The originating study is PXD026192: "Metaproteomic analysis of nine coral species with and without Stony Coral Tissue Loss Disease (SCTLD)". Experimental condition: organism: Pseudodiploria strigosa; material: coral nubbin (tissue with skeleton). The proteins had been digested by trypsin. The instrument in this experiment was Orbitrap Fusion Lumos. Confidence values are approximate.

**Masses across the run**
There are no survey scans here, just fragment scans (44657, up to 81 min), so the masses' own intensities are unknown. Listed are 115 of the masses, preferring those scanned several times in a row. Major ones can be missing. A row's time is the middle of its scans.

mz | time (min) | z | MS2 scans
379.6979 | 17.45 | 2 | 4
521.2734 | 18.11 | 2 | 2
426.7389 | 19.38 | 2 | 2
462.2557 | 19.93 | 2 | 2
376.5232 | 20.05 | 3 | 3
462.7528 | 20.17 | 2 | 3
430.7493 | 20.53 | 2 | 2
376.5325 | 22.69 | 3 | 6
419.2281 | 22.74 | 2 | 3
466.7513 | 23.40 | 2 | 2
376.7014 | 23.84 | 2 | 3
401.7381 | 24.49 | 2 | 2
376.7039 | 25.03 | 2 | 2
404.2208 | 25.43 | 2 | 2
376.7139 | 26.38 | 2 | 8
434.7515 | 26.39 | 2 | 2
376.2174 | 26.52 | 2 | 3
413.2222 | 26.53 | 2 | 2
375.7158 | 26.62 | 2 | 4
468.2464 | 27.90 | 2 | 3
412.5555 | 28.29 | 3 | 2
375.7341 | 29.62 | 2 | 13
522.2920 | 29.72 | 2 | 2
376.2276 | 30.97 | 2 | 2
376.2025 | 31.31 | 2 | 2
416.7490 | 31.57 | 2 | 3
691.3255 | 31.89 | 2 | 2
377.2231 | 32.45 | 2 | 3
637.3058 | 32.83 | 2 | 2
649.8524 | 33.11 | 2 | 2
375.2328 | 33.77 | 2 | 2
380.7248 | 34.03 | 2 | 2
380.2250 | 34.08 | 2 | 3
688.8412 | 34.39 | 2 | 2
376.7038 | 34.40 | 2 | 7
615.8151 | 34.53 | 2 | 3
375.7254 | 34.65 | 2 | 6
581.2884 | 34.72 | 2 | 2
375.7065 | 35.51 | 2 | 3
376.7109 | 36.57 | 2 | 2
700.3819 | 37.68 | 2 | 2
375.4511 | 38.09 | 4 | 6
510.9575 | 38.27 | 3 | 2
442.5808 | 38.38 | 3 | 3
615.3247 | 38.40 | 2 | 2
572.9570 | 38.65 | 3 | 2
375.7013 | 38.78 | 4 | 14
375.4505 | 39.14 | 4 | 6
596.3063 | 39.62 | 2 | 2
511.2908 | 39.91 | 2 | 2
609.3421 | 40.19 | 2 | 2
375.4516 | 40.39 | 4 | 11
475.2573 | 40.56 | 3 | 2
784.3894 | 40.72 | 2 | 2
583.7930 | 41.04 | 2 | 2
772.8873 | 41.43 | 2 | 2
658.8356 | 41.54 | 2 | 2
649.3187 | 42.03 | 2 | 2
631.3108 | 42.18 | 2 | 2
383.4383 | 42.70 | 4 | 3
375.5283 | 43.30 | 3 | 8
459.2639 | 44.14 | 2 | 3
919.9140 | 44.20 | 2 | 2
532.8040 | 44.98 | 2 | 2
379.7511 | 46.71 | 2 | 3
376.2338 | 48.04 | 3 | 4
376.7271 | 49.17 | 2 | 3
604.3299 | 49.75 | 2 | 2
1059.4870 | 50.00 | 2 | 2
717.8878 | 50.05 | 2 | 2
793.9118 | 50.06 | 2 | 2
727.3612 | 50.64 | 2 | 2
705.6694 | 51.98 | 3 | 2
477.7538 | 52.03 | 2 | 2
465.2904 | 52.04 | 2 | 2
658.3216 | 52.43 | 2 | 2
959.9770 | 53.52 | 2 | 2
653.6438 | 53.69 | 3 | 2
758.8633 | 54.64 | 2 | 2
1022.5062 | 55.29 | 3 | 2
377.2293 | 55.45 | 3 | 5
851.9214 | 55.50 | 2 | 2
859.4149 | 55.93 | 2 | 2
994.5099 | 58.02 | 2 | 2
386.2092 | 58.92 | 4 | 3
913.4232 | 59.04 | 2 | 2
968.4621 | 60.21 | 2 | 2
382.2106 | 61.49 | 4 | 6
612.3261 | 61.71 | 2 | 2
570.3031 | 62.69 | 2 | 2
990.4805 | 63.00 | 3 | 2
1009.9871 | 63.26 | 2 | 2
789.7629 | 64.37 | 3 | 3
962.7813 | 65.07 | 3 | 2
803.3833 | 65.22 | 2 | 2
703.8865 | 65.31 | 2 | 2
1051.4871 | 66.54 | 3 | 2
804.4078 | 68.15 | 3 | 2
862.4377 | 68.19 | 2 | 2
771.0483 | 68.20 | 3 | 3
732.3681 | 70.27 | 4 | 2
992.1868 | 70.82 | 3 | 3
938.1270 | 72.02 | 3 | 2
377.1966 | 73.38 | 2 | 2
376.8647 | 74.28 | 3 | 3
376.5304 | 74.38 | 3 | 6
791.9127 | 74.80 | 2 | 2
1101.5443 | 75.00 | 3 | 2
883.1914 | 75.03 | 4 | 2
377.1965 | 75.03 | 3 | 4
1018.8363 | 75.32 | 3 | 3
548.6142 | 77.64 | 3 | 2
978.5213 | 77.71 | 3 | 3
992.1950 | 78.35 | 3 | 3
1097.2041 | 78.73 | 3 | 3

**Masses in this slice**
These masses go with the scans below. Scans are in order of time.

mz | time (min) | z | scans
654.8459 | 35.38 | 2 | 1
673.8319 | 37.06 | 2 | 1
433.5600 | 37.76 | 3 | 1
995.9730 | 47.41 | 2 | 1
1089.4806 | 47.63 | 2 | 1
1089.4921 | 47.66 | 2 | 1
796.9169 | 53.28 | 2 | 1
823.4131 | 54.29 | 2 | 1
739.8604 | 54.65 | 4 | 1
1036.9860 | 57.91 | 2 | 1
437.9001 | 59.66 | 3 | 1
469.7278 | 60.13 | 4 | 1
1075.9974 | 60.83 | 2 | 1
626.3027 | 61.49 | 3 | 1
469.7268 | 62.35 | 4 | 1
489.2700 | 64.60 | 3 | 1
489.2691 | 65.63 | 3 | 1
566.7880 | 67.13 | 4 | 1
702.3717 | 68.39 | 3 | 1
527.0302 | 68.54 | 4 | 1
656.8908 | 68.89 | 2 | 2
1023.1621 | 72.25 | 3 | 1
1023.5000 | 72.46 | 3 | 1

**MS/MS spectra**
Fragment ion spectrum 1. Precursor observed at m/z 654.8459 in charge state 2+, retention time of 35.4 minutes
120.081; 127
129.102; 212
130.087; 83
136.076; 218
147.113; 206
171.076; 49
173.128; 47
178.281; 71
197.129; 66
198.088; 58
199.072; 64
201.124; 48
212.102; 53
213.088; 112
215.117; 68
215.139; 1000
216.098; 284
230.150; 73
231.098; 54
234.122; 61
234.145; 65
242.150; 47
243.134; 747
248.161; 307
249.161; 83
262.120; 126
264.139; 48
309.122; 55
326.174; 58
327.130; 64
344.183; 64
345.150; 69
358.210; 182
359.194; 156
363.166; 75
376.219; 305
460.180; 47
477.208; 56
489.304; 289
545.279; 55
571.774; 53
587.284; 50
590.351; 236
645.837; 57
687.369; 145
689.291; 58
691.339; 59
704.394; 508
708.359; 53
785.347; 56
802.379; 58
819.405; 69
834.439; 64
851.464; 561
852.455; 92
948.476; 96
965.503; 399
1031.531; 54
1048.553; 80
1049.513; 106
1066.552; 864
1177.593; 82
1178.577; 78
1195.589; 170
Fragment annotation: 147.11 = y1 +K; 248.16 = y2 +T; 376.22 = y3 +Q; 489.30 = y4 +L; 590.35 = y5 +T; 704.39 = y6 +N; 851.46 = y7 +F; 965.50 = y8 +N; 1066.55 = y9 +T; 1195.59 = y10 +E; 243.13 = b2 +LE; 344.18 = b3 +T; 129.10 = y1-H2O; 130.09 = y1-NH3; 230.15 = y2-H2O; 358.21 = y3-H2O; 359.19 = y3-NH3; 687.37 = y6-NH3; 834.44 = y7-NH3; 948.48 = y8-NH3; 1177.59 = y10-H2O; 1178.58 = y10-NH3; 326.17 = b3-H2O; 587.28 = b5-H2O; 802.38 = b7-H2O; 215.14 = a2; 645.84 = prec-H2O^2; 198.09 = int(TN-H2O); 213.09 = int(ET-H2O); 216.10 = int(TN); 231.10 = int(ET); 234.12 = int(NF-CO); 242.15 = int(LQ); 262.12 = int(NF); 363.17 = int(TNF); 477.21 = int(TNFN); 120.08 = imm F
Sequences that fit: {"LETNFNTLQTK": 0.99}

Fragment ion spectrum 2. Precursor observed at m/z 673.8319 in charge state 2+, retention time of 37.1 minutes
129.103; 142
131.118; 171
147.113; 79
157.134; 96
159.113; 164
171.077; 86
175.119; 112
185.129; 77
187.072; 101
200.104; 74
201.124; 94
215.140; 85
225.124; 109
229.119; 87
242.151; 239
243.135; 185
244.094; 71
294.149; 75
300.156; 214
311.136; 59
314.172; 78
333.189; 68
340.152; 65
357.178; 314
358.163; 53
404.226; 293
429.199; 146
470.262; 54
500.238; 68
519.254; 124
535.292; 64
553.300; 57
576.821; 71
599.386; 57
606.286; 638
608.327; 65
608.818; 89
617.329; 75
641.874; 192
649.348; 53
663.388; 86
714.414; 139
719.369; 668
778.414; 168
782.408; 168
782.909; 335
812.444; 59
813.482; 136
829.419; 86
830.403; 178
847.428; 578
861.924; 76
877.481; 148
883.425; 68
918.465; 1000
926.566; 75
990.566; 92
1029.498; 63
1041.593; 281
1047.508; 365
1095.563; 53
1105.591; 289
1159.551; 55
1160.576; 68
Fragment annotation: 175.12 = y1 +R; 333.19 = y3 +SA; 404.23 = y4 +A; 519.25 = y5 +D; 606.29 = y6 +S; 719.37 = y7 +L; 847.43 = y8 +Q; 918.47 = y9 +A; 1047.51 = y10 +E; 187.07 = b2 +AD; 300.16 = b3 +L; 429.20 = b4 +E; 500.24 = b5 +A; 829.42 = y8-H2O; 830.40 = y8-NH3; 1029.50 = y10-H2O; 200.10 = int(AQ); 201.12 = int(LS); 215.14 = int(LE-CO); 225.12 = int(LE-H2O); 229.12 = int(DL); 242.15 = int(QL); 243.14 = int(LE); 314.17 = int(LEA); 340.15 = int(DLE-H2O); 358.16 = int(DLE)
Sequences that fit: {"ADLEAQLSDASAR": 0.99}

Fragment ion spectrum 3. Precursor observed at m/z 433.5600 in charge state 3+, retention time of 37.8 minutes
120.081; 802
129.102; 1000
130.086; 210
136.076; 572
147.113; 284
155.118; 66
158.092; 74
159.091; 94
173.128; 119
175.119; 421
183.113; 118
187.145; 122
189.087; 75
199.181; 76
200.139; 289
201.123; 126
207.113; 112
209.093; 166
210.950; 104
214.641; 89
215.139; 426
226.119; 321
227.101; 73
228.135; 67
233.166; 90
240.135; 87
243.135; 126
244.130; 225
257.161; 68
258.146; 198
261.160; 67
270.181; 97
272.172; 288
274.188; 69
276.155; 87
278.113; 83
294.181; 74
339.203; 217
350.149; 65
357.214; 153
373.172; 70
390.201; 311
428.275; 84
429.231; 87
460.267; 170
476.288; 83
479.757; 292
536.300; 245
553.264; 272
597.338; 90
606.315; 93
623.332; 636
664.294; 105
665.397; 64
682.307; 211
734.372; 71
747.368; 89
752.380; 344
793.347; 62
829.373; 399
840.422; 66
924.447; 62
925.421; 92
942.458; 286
Fragment annotation: 147.11 = y1 +K; 276.16 = y2 +E; 390.20 = y3 +N; 553.26 = y4 +Y; 682.31 = y5 +E; 829.37 = y6 +F; 942.46 = y7 +L; 357.21 = b3 +LDK; 129.10 = y1-H2O; 130.09 = y1-NH3; 258.15 = y2-H2O; 373.17 = y3-NH3; 664.29 = y5-H2O; 924.45 = y7-H2O; 925.42 = y7-NH3; 339.20 = b3-H2O; 201.12 = a2; 120.08 = imm F; 136.08 = imm Y
Sequences that fit: {"LDKLFEYNEK": 0.99}

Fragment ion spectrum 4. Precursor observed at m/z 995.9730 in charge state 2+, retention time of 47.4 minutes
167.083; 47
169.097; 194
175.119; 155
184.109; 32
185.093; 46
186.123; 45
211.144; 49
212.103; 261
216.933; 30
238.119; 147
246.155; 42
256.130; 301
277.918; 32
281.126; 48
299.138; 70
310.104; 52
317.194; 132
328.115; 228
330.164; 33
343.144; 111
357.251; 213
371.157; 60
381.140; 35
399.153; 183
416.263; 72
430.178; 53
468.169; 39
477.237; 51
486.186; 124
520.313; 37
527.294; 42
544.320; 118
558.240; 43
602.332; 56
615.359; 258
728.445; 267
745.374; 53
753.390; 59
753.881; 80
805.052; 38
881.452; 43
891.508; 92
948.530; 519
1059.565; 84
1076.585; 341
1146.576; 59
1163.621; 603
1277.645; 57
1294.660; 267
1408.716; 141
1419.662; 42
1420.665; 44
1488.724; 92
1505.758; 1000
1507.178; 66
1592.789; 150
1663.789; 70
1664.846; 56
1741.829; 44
Fragment annotation: 175.12 = y1 +R; 246.16 = y2 +A; 317.19 = y3 +A; 416.26 = y4 +V; 544.32 = y5 +Q; 615.36 = y6 +A; 728.45 = y7 +L; 891.51 = y8 +Y; 948.53 = y9 +G; 1076.59 = y10 +Q; 1163.62 = y11 +S; 1294.66 = y12 +M; 1408.72 = y13 +N; 1505.76 = y14 +P; 1592.79 = y15 +S; 328.12 = b3 +DDP; 399.15 = b4 +A; 486.19 = b5 +S; 527.29 = y5-NH3; 1059.57 = y10-NH3; 1277.65 = y12-NH3; 1488.72 = y14-NH3; 310.10 = b3-H2O; 381.14 = b4-H2O; 468.17 = b5-H2O; 371.16 = a4; 167.08 = int(SP-H2O); 169.10 = int(PA); 184.11 = int(PN-CO); 185.09 = int(SP); 212.10 = int(PN); 238.12 = int(PAS-H2O); 256.13 = int(PAS); 281.13 = int(SPN-H2O); 299.14 = int(SPN); 343.14 = int(PNM); 430.18 = int(SPNM)
Sequences that fit: {"DDPASPNMSQGYLAQVAAR": 0.70, "DDPASPNMSQGYIAQVAAR": 0.25}
These differ only by I and L, which have the same mass.

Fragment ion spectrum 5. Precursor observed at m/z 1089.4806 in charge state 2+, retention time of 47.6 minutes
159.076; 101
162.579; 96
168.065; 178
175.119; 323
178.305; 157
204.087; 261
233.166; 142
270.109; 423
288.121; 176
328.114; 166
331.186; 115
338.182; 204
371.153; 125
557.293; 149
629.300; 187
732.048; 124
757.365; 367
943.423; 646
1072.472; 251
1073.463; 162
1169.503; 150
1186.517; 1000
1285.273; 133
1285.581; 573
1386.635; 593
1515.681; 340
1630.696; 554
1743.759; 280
Fragment annotation: 175.12 = y1 +R; 338.18 = y2 +Y; 629.30 = y4 +YQ; 757.37 = y5 +Q; 943.42 = y7 +GE; 1072.47 = y8 +E; 1186.52 = y9 +N; 1285.58 = y10 +V; 1386.64 = y11 +T; 1515.68 = y12 +E; 1630.70 = y13 +D; 1743.76 = y14 +L; 159.08 = b2 +GT; 288.12 = b3 +E; 1169.50 = y9-NH3; 270.11 = b3-H2O
Sequences that fit: {"GTEFLDETVNEGEQYQYR": 0.90}

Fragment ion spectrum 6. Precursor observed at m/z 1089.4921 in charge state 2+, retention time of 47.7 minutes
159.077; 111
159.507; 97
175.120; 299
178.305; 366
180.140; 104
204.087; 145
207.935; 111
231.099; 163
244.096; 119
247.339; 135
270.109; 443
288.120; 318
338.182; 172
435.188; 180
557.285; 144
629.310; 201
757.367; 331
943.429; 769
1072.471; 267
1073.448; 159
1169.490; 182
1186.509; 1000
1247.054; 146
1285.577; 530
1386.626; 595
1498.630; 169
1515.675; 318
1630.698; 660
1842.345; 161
The same precursor as scan 5 and at about the same time. Recurring here: scan 5's y5, y7, y8, y9, y10, y11, y12 and y13.
Fragment annotation: 175.12 = y1 +R; 338.18 = y2 +Y; 629.31 = y4 +YQ; 757.37 = y5 +Q; 943.43 = y7 +GE; 1072.47 = y8 +E; 1186.51 = y9 +N; 1285.58 = y10 +V; 1386.63 = y11 +T; 1515.68 = y12 +E; 1630.70 = y13 +D; 159.08 = b2 +GT; 288.12 = b3 +E; 435.19 = b4 +F; 1169.49 = y9-NH3; 1498.63 = y12-NH3; 270.11 = b3-H2O; 231.10 = int(TE); 244.10 = int(NE)
Sequences that fit: {"GTEFLDETVNEGEQYQYR": 0.99}

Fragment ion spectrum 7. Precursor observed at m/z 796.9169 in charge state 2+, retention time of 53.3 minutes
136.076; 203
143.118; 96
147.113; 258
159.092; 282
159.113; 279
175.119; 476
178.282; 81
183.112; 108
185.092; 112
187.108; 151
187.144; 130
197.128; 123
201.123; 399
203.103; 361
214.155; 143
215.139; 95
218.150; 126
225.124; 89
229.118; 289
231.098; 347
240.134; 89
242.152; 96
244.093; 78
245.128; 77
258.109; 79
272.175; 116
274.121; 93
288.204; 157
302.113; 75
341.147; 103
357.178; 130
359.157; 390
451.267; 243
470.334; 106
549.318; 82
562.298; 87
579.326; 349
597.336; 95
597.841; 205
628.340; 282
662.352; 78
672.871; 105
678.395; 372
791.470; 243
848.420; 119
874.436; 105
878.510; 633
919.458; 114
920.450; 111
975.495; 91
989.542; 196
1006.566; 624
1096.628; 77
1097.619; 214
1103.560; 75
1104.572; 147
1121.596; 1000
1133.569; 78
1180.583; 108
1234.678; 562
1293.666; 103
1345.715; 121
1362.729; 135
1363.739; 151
Fragment annotation: 175.12 = y1 +R; 288.20 = y2 +L; 451.27 = y3 +Y; 579.33 = y4 +Q; 678.40 = y5 +V; 791.47 = y6 +L; 878.51 = y7 +S; 1006.57 = y8 +Q; 1121.60 = y9 +D; 1234.68 = y10 +L; 1362.73 = y11 +Q; 231.10 = b2 +TE; 359.16 = b3 +Q; 562.30 = y4-NH3; 989.54 = y8-NH3; 1104.57 = y9-NH3; 1345.72 = y11-NH3; 672.87 = y11-H2O^2; 341.15 = b3-H2O; 203.10 = a2; 183.11 = int(SL-H2O); 201.12 = int(SL); 214.16 = int(QL-CO); 229.12 = int(LD); 242.15 = int(QL); 244.09 = int(DQ); 258.11 = int(EQ); 357.18 = int(QLD); 136.08 = imm Y; 1363.74 = y11 13C
Sequences that fit: {"TEQLDQSLVQYLR": 0.99}

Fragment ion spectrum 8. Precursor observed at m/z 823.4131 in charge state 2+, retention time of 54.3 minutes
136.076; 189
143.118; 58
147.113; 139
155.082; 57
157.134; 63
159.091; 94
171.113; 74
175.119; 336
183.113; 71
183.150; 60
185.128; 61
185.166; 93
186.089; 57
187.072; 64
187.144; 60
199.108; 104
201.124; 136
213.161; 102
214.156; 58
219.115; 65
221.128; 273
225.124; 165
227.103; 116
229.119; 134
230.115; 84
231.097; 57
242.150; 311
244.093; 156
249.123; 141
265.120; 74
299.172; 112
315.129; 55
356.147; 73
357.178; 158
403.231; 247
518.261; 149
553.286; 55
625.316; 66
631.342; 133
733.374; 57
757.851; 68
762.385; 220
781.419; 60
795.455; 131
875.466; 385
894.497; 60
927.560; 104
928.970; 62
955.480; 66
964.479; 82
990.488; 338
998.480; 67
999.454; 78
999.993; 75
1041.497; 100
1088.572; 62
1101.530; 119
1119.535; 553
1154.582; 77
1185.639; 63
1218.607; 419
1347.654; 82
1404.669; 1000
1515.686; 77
Fragment annotation: none
Sequences that fit: no peptide assigned

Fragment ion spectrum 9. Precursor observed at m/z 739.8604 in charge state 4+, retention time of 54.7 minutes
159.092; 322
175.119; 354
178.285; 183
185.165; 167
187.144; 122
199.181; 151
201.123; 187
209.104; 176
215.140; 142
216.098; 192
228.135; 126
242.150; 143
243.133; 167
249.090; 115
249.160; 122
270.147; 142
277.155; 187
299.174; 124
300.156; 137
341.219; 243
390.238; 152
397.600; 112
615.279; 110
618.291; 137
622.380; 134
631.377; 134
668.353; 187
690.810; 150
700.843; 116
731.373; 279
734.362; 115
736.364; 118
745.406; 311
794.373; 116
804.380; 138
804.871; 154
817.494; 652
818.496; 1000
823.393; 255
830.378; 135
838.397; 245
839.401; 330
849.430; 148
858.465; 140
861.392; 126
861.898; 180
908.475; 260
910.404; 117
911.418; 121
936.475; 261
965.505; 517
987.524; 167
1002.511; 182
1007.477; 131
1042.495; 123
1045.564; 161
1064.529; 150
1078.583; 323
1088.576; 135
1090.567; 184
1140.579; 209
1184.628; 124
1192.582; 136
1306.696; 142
Fragment annotation: 390.24 = y4; 631.38 = y7 +GAL; 745.41 = y8 +N; 987.52 = y10 +NQ; 1088.58 = y11 +T; 209.10 = b2 +HA; 910.40 = b8; 690.81 = b12^2; 804.38 = b14^2 +IN; 861.39 = b15^2 +N; 1042.50 = b18^2 +FTN; 861.90 = b15^2 13C
Sequences that fit: {"HAETELNDARDQINNFTNQNGALAATK": 0.90}

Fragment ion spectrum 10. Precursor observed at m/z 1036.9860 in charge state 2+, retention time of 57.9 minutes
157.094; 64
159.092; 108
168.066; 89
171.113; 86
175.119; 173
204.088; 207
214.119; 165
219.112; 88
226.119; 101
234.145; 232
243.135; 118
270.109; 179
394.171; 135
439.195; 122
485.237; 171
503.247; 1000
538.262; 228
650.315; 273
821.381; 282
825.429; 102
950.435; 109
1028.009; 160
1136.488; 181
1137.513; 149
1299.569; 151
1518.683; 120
Fragment annotation: 234.15 = y2 +SK; 503.25 = y5 +PGD; 650.32 = y6 +F; 821.38 = y8 +GN; 1299.57 = y11 +YWE; 171.11 = b2 +GL; 485.24 = y5-H2O; 439.20 = b5-H2O; 538.26 = b6-H2O; 214.12 = int(NV); 219.11 = int(AF); 270.11 = int(PGD); 159.09 = imm W
Sequences that fit: {"GLGDNVAFYWEGNFPGDSK": 0.90}

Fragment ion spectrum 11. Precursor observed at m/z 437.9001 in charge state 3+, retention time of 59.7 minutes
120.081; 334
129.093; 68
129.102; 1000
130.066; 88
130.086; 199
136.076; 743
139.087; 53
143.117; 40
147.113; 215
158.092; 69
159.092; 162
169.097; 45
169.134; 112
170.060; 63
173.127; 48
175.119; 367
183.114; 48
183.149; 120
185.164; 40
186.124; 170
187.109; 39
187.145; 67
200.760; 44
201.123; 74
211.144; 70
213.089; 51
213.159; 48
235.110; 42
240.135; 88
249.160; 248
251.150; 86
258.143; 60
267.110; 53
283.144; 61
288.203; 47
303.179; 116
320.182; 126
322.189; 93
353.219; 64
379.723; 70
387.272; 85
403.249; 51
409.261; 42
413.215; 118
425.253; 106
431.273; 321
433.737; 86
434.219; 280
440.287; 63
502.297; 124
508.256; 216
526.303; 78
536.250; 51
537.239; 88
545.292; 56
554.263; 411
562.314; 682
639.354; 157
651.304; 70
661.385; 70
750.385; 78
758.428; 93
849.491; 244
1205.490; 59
Fragment annotation: 147.11 = y1 +K; 431.27 = y4 +GAR; 562.31 = y5 +M; 661.39 = y6 +V; 758.43 = y7 +P; 379.72 = y7^2; 554.26 = b4; 651.30 = b5 +P; 750.39 = b6 +V; 129.10 = y1-H2O; 130.09 = y1-NH3; 545.29 = y5-NH3; 536.25 = b4-H2O; 537.24 = b4-NH3; 120.08 = imm F; 136.08 = imm Y
Sequences that fit: {"KFYDPVMGARK": 0.99}

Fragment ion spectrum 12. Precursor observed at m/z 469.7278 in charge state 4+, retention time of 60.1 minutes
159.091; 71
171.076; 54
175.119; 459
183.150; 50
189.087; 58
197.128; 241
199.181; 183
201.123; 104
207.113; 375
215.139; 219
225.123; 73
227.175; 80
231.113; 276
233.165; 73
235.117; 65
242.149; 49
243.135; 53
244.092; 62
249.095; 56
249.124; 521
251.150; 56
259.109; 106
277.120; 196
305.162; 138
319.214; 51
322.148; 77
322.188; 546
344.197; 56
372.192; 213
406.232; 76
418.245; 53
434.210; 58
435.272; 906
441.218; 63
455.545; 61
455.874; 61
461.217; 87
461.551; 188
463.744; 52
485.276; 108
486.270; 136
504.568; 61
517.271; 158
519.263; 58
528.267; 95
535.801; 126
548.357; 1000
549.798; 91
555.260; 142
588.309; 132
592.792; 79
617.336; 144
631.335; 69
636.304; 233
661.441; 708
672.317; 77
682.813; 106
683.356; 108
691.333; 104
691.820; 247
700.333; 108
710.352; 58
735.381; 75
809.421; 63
Fragment annotation: 175.12 = y1 +R; 441.22 = y3 +HE; 555.26 = y4 +N; 683.36 = y5 +K; 406.23 = y6^2 +K; 463.74 = y7^2 +D; 528.27 = y8^2 +E; 592.79 = y9^2 +E; 636.30 = y10^2 +S; 700.33 = y11^2 +Q; 243.14 = b2 +EL; 519.26 = y8-H2O^2; 691.33 = y11-H2O^2; 691.82 = y11-NH3^2; 225.12 = b2-H2O; 215.14 = a2; 486.27 = int(DKKN)
Sequences that fit: {"ELSFQSEEDKKNHER": 0.99}

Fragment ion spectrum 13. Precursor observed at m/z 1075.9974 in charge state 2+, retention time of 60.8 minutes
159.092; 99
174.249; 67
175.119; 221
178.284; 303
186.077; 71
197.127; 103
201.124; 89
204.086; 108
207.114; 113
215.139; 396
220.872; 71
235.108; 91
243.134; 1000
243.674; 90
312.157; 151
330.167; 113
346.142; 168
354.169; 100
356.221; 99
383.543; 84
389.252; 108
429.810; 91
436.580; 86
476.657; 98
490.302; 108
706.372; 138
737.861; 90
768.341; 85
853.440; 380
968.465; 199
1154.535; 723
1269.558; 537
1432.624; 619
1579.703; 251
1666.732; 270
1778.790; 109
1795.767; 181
Fragment annotation: 175.12 = y1 +R; 389.25 = y3 +LT; 490.30 = y4 +T; 706.37 = y6 +SE; 853.44 = y7 +F; 968.47 = y8 +D; 1154.54 = y10 +GE; 1269.56 = y11 +D; 1432.62 = y12 +Y; 1579.70 = y13 +F; 1666.73 = y14 +S; 1795.77 = y15 +E; 243.13 = b2 +IE; 356.22 = b3 +I; 215.14 = a2; 207.11 = int(SF-CO); 235.11 = int(SF); 312.16 = int(IES-H2O); 330.17 = int(IES)
Sequences that fit: {"IEIESFYDGEDFSETLTR": 0.99}

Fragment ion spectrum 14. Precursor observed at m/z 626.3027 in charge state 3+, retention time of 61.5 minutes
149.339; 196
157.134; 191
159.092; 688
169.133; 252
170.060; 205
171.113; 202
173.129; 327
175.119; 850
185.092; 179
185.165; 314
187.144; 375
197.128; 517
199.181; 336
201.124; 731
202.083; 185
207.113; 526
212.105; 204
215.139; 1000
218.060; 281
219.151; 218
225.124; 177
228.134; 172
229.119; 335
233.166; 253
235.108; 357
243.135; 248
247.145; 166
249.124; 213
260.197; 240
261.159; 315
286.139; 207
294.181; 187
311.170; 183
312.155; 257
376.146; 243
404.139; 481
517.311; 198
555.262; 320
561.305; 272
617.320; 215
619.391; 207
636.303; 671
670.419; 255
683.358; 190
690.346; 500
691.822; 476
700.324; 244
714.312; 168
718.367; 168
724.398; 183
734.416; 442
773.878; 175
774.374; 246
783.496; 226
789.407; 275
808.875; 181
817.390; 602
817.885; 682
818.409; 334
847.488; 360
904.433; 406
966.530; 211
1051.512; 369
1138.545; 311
Fragment annotation: 175.12 = y1 +R; 555.26 = y4 +NHE; 683.36 = y5 +K; 636.30 = y10^2; 700.32 = y11^2 +Q; 773.88 = y12^2 +F; 817.39 = y13^2 +S; 243.14 = b2 +EL; 212.11 = y3-H2O^2; 691.82 = y11-NH3^2; 808.88 = y13-NH3^2; 225.12 = b2-H2O; 312.16 = b3-H2O; 215.14 = a2; 774.37 = y12^2 13C; 817.89 = y13^2 13C
Sequences that fit: {"ELSFQSEEDKKNHER with an M+1 precursor": 0.99}

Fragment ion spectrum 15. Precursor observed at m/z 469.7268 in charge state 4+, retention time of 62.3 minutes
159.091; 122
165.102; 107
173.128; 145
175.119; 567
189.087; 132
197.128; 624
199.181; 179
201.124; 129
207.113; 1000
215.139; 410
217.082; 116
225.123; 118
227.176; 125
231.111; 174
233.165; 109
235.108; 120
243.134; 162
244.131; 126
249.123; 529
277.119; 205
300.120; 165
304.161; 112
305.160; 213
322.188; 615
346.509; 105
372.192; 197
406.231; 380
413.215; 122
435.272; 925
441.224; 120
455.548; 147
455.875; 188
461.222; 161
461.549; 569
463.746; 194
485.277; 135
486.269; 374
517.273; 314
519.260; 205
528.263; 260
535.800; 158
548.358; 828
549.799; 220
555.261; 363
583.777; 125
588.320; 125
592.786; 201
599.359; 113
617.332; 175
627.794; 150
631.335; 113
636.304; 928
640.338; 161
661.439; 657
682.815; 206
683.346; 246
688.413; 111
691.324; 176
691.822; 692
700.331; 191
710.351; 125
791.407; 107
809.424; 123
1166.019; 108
The same precursor as scan 12, but 2 min later. The peaks in common include scan 12's y4, y5, y6^2, y7^2, y8^2, y9^2, y10^2 and y11^2.
Fragment annotation: 175.12 = y1 +R; 304.16 = y2 +E; 441.22 = y3 +H; 555.26 = y4 +N; 683.35 = y5 +K; 406.23 = y6^2 +K; 463.75 = y7^2 +D; 528.26 = y8^2 +E; 592.79 = y9^2 +E; 636.30 = y10^2 +S; 700.33 = y11^2 +Q; 243.13 = b2 +EL; 519.26 = y8-H2O^2; 583.78 = y9-H2O^2; 627.79 = y10-NH3^2; 691.32 = y11-H2O^2; 691.82 = y11-NH3^2; 225.12 = b2-H2O; 215.14 = a2; 486.27 = int(DKKN)
Sequences that fit: {"ELSFQSEEDKKNHER": 0.99}

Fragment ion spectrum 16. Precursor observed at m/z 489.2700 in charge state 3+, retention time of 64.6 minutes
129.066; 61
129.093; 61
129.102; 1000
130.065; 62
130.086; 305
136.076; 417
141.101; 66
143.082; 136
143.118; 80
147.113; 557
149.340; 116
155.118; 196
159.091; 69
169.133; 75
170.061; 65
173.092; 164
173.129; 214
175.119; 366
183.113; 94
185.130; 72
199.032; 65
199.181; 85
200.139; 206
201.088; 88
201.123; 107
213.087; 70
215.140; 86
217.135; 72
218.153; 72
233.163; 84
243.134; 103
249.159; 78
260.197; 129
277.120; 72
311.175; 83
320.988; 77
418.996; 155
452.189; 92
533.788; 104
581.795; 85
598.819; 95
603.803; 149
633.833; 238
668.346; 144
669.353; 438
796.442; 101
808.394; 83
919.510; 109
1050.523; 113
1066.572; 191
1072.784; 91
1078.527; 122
Fragment annotation: 147.11 = y1 +K; 260.20 = y2 +L; 919.51 = y7; 1066.57 = y8 +F; 533.79 = y8^2; 633.83 = y10^2 +AE; 669.35 = y11^2 +A; 200.14 = b2 +KA; 808.39 = b7; 1078.53 = b9 +RN; 603.80 = b10^2 +Q; 129.10 = y1-H2O; 130.09 = y1-NH3; 183.11 = b2-NH3
Sequences that fit: {"KAAEFNFRNQLK": 0.99}

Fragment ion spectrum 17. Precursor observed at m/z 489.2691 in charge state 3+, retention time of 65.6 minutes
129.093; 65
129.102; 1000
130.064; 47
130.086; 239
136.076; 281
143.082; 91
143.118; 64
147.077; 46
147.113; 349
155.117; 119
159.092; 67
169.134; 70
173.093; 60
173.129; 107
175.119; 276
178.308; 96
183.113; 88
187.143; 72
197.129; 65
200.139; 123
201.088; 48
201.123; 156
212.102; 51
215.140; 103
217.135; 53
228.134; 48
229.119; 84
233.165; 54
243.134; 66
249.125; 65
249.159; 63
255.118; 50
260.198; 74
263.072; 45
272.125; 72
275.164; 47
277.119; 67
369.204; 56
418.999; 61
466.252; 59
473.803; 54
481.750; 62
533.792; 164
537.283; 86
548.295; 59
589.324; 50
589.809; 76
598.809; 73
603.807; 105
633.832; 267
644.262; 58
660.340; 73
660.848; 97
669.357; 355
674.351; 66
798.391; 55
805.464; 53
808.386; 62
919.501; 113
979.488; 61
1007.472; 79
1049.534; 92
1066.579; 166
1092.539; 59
The same precursor as scan 16. Shared peaks include that scan's b10^2, y1, y2, y7, y8, y8^2, y10^2 and y11^2.
Fragment annotation: 147.11 = y1 +K; 260.20 = y2 +L; 805.46 = y6; 919.50 = y7 +N; 1066.58 = y8 +F; 533.79 = y8^2; 633.83 = y10^2 +AE; 669.36 = y11^2 +A; 200.14 = b2 +KA; 808.39 = b7; 603.81 = b10^2 +RNQ; 660.34 = b11^2 +L; 129.10 = y1-H2O; 130.09 = y1-NH3; 1049.53 = y8-NH3; 589.81 = y9-NH3^2; 660.85 = y11-NH3^2; 183.11 = b2-NH3; 272.13 = int(AAE)
Sequences that fit: {"KAAEFNFRNQLK": 0.99}

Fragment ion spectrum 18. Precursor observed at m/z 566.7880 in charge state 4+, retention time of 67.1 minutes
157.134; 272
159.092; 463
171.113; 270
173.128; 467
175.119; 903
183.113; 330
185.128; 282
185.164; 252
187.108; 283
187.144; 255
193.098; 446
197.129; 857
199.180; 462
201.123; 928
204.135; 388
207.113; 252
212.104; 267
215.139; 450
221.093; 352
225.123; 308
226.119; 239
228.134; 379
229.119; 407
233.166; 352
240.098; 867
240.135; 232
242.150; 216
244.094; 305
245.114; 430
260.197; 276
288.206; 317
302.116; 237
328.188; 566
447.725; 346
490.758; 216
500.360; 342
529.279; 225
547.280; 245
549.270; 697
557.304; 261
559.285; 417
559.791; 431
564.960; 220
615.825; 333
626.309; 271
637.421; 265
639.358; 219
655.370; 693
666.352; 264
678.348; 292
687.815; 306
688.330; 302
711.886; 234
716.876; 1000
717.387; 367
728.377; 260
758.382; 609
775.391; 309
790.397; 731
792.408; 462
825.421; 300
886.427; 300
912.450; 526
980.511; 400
Fragment annotation: 175.12 = y1 +R; 655.37 = y5; 328.19 = y5^2; 980.51 = y8 +STH; 490.76 = y8^2; 559.29 = y9^2 +H; 615.83 = y10^2 +L; 666.35 = y11^2 +T; 716.88 = y12^2 +T; 790.40 = y13^2 +M(ox); 564.96 = y14^3 +L; 775.39 = y6-NH3; 240.10 = b2-H2O; 559.79 = y9^2 13C
Sequences that fit: {"EQLNSLM(ox)TTLHSTHPHFVR": 0.99}

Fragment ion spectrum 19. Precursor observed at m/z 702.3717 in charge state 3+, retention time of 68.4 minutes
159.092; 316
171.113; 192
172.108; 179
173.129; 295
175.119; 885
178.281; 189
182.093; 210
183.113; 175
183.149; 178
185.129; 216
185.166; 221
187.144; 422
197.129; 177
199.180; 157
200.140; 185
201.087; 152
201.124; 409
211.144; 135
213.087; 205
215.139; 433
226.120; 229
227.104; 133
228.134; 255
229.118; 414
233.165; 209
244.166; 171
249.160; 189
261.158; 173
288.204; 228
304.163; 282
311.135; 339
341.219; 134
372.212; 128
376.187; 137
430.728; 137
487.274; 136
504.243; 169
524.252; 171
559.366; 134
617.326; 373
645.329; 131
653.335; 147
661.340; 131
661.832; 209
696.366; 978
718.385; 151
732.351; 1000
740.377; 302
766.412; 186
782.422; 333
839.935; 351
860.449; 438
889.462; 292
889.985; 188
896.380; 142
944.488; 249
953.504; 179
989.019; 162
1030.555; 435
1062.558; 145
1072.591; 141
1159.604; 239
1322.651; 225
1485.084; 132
Fragment annotation: 175.12 = y1 +R; 304.16 = y2 +E; 504.24 = y4 +AE; 617.33 = y5 +L; 732.35 = y6 +D; 860.45 = y7 +K; 430.73 = y7^2; 487.27 = y8^2 +L; 1030.56 = y9 +G; 1159.60 = y10 +E; 1322.65 = y11 +Y; 661.83 = y11^2; 718.39 = y12^2 +L; 782.42 = y13^2 +K; 839.94 = y14^2 +D; 889.46 = y15^2 +V; 953.50 = y16^2 +Q; 989.02 = y17^2 +A; 944.49 = y16-H2O^2; 182.09 = b2-H2O; 311.14 = b3-NH3; 524.25 = b5-H2O; 653.34 = b6-NH3; 766.41 = b7-NH3; 172.11 = a2; 696.37 = prec-H2O^3; 171.11 = int(GL); 185.13 = int(LA); 200.14 = int(QV-CO); 201.09 = int(AE); 201.12 = int(DL-CO); 228.13 = int(QV); 229.12 = int(DL)
Sequences that fit: {"QAQVDKLYEGLKDLAEER": 0.99}

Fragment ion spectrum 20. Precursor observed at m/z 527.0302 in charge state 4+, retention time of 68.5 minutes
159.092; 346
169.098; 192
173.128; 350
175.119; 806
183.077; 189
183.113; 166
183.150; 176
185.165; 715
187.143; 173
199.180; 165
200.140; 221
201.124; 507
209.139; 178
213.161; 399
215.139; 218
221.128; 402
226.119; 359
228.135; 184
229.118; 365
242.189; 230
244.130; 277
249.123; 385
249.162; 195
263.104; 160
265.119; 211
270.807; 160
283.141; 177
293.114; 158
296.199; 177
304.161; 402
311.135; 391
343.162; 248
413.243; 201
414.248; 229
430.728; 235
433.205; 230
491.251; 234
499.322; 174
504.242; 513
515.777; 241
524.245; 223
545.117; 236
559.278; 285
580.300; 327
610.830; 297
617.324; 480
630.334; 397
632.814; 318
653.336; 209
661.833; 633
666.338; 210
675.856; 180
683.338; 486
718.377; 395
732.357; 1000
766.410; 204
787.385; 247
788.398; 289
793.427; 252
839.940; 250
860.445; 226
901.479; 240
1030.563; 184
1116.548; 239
Same neutral mass as scan 19, at another charge and at about the same time. The peaks in common include that scan's y5, y6, y7, y7^2, y9, y11^2, y12^2 and y14^2.
Fragment annotation: 175.12 = y1 +R; 304.16 = y2 +E; 433.21 = y3 +E; 504.24 = y4 +A; 617.32 = y5 +L; 732.36 = y6 +D; 860.45 = y7 +K; 430.73 = y7^2; 1030.56 = y9 +GL; 515.78 = y9^2; 580.30 = y10^2 +E; 661.83 = y11^2 +Y; 718.38 = y12^2 +L; 839.94 = y14^2 +DK; 901.48 = b16^2; 183.08 = b2-NH3; 311.14 = b3-NH3; 524.25 = b5-H2O; 653.34 = b6-NH3; 766.41 = b7-NH3; 343.16 = int(QVD)
Sequences that fit: {"QAQVDKLYEGLKDLAEER": 0.99}

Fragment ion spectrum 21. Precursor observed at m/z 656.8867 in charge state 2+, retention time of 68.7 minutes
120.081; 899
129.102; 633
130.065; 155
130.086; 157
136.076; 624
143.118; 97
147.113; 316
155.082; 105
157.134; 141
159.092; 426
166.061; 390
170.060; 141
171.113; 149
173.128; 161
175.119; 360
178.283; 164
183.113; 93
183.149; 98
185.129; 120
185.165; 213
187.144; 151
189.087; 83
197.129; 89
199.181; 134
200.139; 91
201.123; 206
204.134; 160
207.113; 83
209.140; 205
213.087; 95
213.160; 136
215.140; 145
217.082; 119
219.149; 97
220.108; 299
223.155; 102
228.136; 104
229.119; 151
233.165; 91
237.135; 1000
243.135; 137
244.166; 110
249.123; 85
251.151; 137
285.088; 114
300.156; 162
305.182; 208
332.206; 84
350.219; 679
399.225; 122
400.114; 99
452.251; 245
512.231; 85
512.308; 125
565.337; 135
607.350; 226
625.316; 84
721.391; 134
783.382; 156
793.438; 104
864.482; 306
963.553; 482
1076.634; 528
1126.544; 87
Fragment annotation: 147.11 = y1 +K; 204.13 = y2 +G; 305.18 = y3 +T; 452.25 = y4 +F; 565.34 = y5 +L; 793.44 = y7 +ID; 963.55 = y9 +IG; 1076.63 = y10 +L; 607.35 = y11^2 +H; 237.14 = b2 +VH; 350.22 = b3 +L; 129.10 = y1-H2O; 130.09 = y1-NH3; 332.21 = b3-H2O; 209.14 = a2; 399.23 = int(IGID); 120.08 = imm F
Sequences that fit: {"VHLIGIDLFTGK": 0.99}

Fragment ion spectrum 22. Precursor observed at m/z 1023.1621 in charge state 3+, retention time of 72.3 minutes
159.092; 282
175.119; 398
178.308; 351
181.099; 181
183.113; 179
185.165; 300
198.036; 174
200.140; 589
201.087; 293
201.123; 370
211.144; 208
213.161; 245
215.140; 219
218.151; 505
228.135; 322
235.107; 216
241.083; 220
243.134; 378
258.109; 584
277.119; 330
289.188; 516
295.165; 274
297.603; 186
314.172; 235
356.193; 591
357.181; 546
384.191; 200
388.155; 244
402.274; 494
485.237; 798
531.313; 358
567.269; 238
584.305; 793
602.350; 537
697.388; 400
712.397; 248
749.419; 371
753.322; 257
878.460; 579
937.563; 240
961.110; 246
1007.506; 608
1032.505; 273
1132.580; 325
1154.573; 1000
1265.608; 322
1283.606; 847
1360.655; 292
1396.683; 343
Fragment annotation: 218.15 = y2 +AK; 289.19 = y3 +A; 402.27 = y4 +L; 531.31 = y5 +E; 602.35 = y6 +A; 749.42 = y7 +F; 878.46 = y8 +E; 1007.51 = y9 +E; 1154.57 = y10 +F; 1283.61 = y11 +E; 228.14 = b2 +NL; 356.19 = b3 +Q; 485.24 = b4 +E; 584.31 = b5 +V; 697.39 = b6 +I; 201.12 = y2-NH3; 1265.61 = y11-H2O; 200.14 = a2; 185.17 = int(VI-CO); 201.09 = int(AE); 213.16 = int(VI); 215.14 = int(LE-CO); 243.13 = int(LE); 258.11 = int(QE); 277.12 = int(EF); 314.17 = int(IAE)
Sequences that fit: {"NLQEVIAETDEDGSGLLEFEEFAELAAK": 0.99}

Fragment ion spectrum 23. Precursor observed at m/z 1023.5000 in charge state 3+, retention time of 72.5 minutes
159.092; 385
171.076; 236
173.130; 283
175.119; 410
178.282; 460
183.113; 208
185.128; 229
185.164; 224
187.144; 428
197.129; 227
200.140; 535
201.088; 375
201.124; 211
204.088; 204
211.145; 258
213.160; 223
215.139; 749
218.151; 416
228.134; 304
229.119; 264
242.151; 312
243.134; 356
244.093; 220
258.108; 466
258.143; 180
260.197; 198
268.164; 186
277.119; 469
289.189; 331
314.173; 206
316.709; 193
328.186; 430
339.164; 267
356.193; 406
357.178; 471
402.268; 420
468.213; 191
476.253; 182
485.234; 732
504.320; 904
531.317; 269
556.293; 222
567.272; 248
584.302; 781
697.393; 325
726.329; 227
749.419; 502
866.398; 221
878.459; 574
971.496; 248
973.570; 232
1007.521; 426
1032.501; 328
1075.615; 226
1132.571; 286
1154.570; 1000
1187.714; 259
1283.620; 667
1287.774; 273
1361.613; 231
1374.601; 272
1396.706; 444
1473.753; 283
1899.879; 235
Fragment annotation: 218.15 = y2 +AK; 289.19 = y3 +A; 402.27 = y4 +L; 531.32 = y5 +E; 749.42 = y7 +FA; 878.46 = y8 +E; 1007.52 = y9 +E; 1154.57 = y10 +F; 1283.62 = y11 +E; 1396.71 = y12 +L; 228.13 = b2 +NL; 356.19 = b3 +Q; 485.23 = b4 +E; 584.30 = b5 +V; 697.39 = b6 +I; 201.12 = y2-NH3; 339.16 = b3-NH3; 468.21 = b4-NH3; 567.27 = b5-NH3; 200.14 = a2; 185.13 = int(IA); 185.16 = int(VI-CO); 201.09 = int(AE); 213.16 = int(VI); 215.14 = int(LE-CO); 229.12 = int(EV); 242.15 = int(LQ); 243.13 = int(LE); 258.11 = int(QE); 258.14 = int(SGL); 277.12 = int(EF); 314.17 = int(IAE); 357.18 = int(QEV)
Sequences that fit: {"NLQEVIAETDEDGSGLLEFEEFAELAAK with an M+1 precursor": 0.99}

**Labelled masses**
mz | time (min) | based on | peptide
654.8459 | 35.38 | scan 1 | LETNFNTLQTK
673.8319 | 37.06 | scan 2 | ADLEAQLSDASAR
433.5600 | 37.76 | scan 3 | LDKLFEYNEK
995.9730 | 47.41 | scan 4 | DDPASPNMSQGYLAQVAAR (I or L uncertain)
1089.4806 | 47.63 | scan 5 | GTEFLDETVNEGEQYQYR
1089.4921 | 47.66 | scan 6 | GTEFLDETVNEGEQYQYR
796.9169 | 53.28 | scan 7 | TEQLDQSLVQYLR
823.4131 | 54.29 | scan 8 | no label
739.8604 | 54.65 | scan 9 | HAETELNDARDQINNFTNQNGALAATK
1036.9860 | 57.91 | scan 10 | GLGDNVAFYWEGNFPGDSK
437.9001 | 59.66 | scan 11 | KFYDPVMGARK
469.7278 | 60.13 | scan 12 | ELSFQSEEDKKNHER
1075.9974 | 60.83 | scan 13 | IEIESFYDGEDFSETLTR
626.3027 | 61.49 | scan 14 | ELSFQSEEDKKNHER with an M+1 precursor
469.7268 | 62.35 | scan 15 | ELSFQSEEDKKNHER
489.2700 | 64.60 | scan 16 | KAAEFNFRNQLK
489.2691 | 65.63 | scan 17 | KAAEFNFRNQLK
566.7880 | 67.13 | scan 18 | EQLNSLM(ox)TTLHSTHPHFVR
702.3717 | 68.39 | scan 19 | QAQVDKLYEGLKDLAEER
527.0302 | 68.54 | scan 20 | QAQVDKLYEGLKDLAEER
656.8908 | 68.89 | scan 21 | VHLIGIDLFTGK
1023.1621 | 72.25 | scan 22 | NLQEVIAETDEDGSGLLEFEEFAELAAK
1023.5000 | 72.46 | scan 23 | NLQEVIAETDEDGSGLLEFEEFAELAAK with an M+1 precursor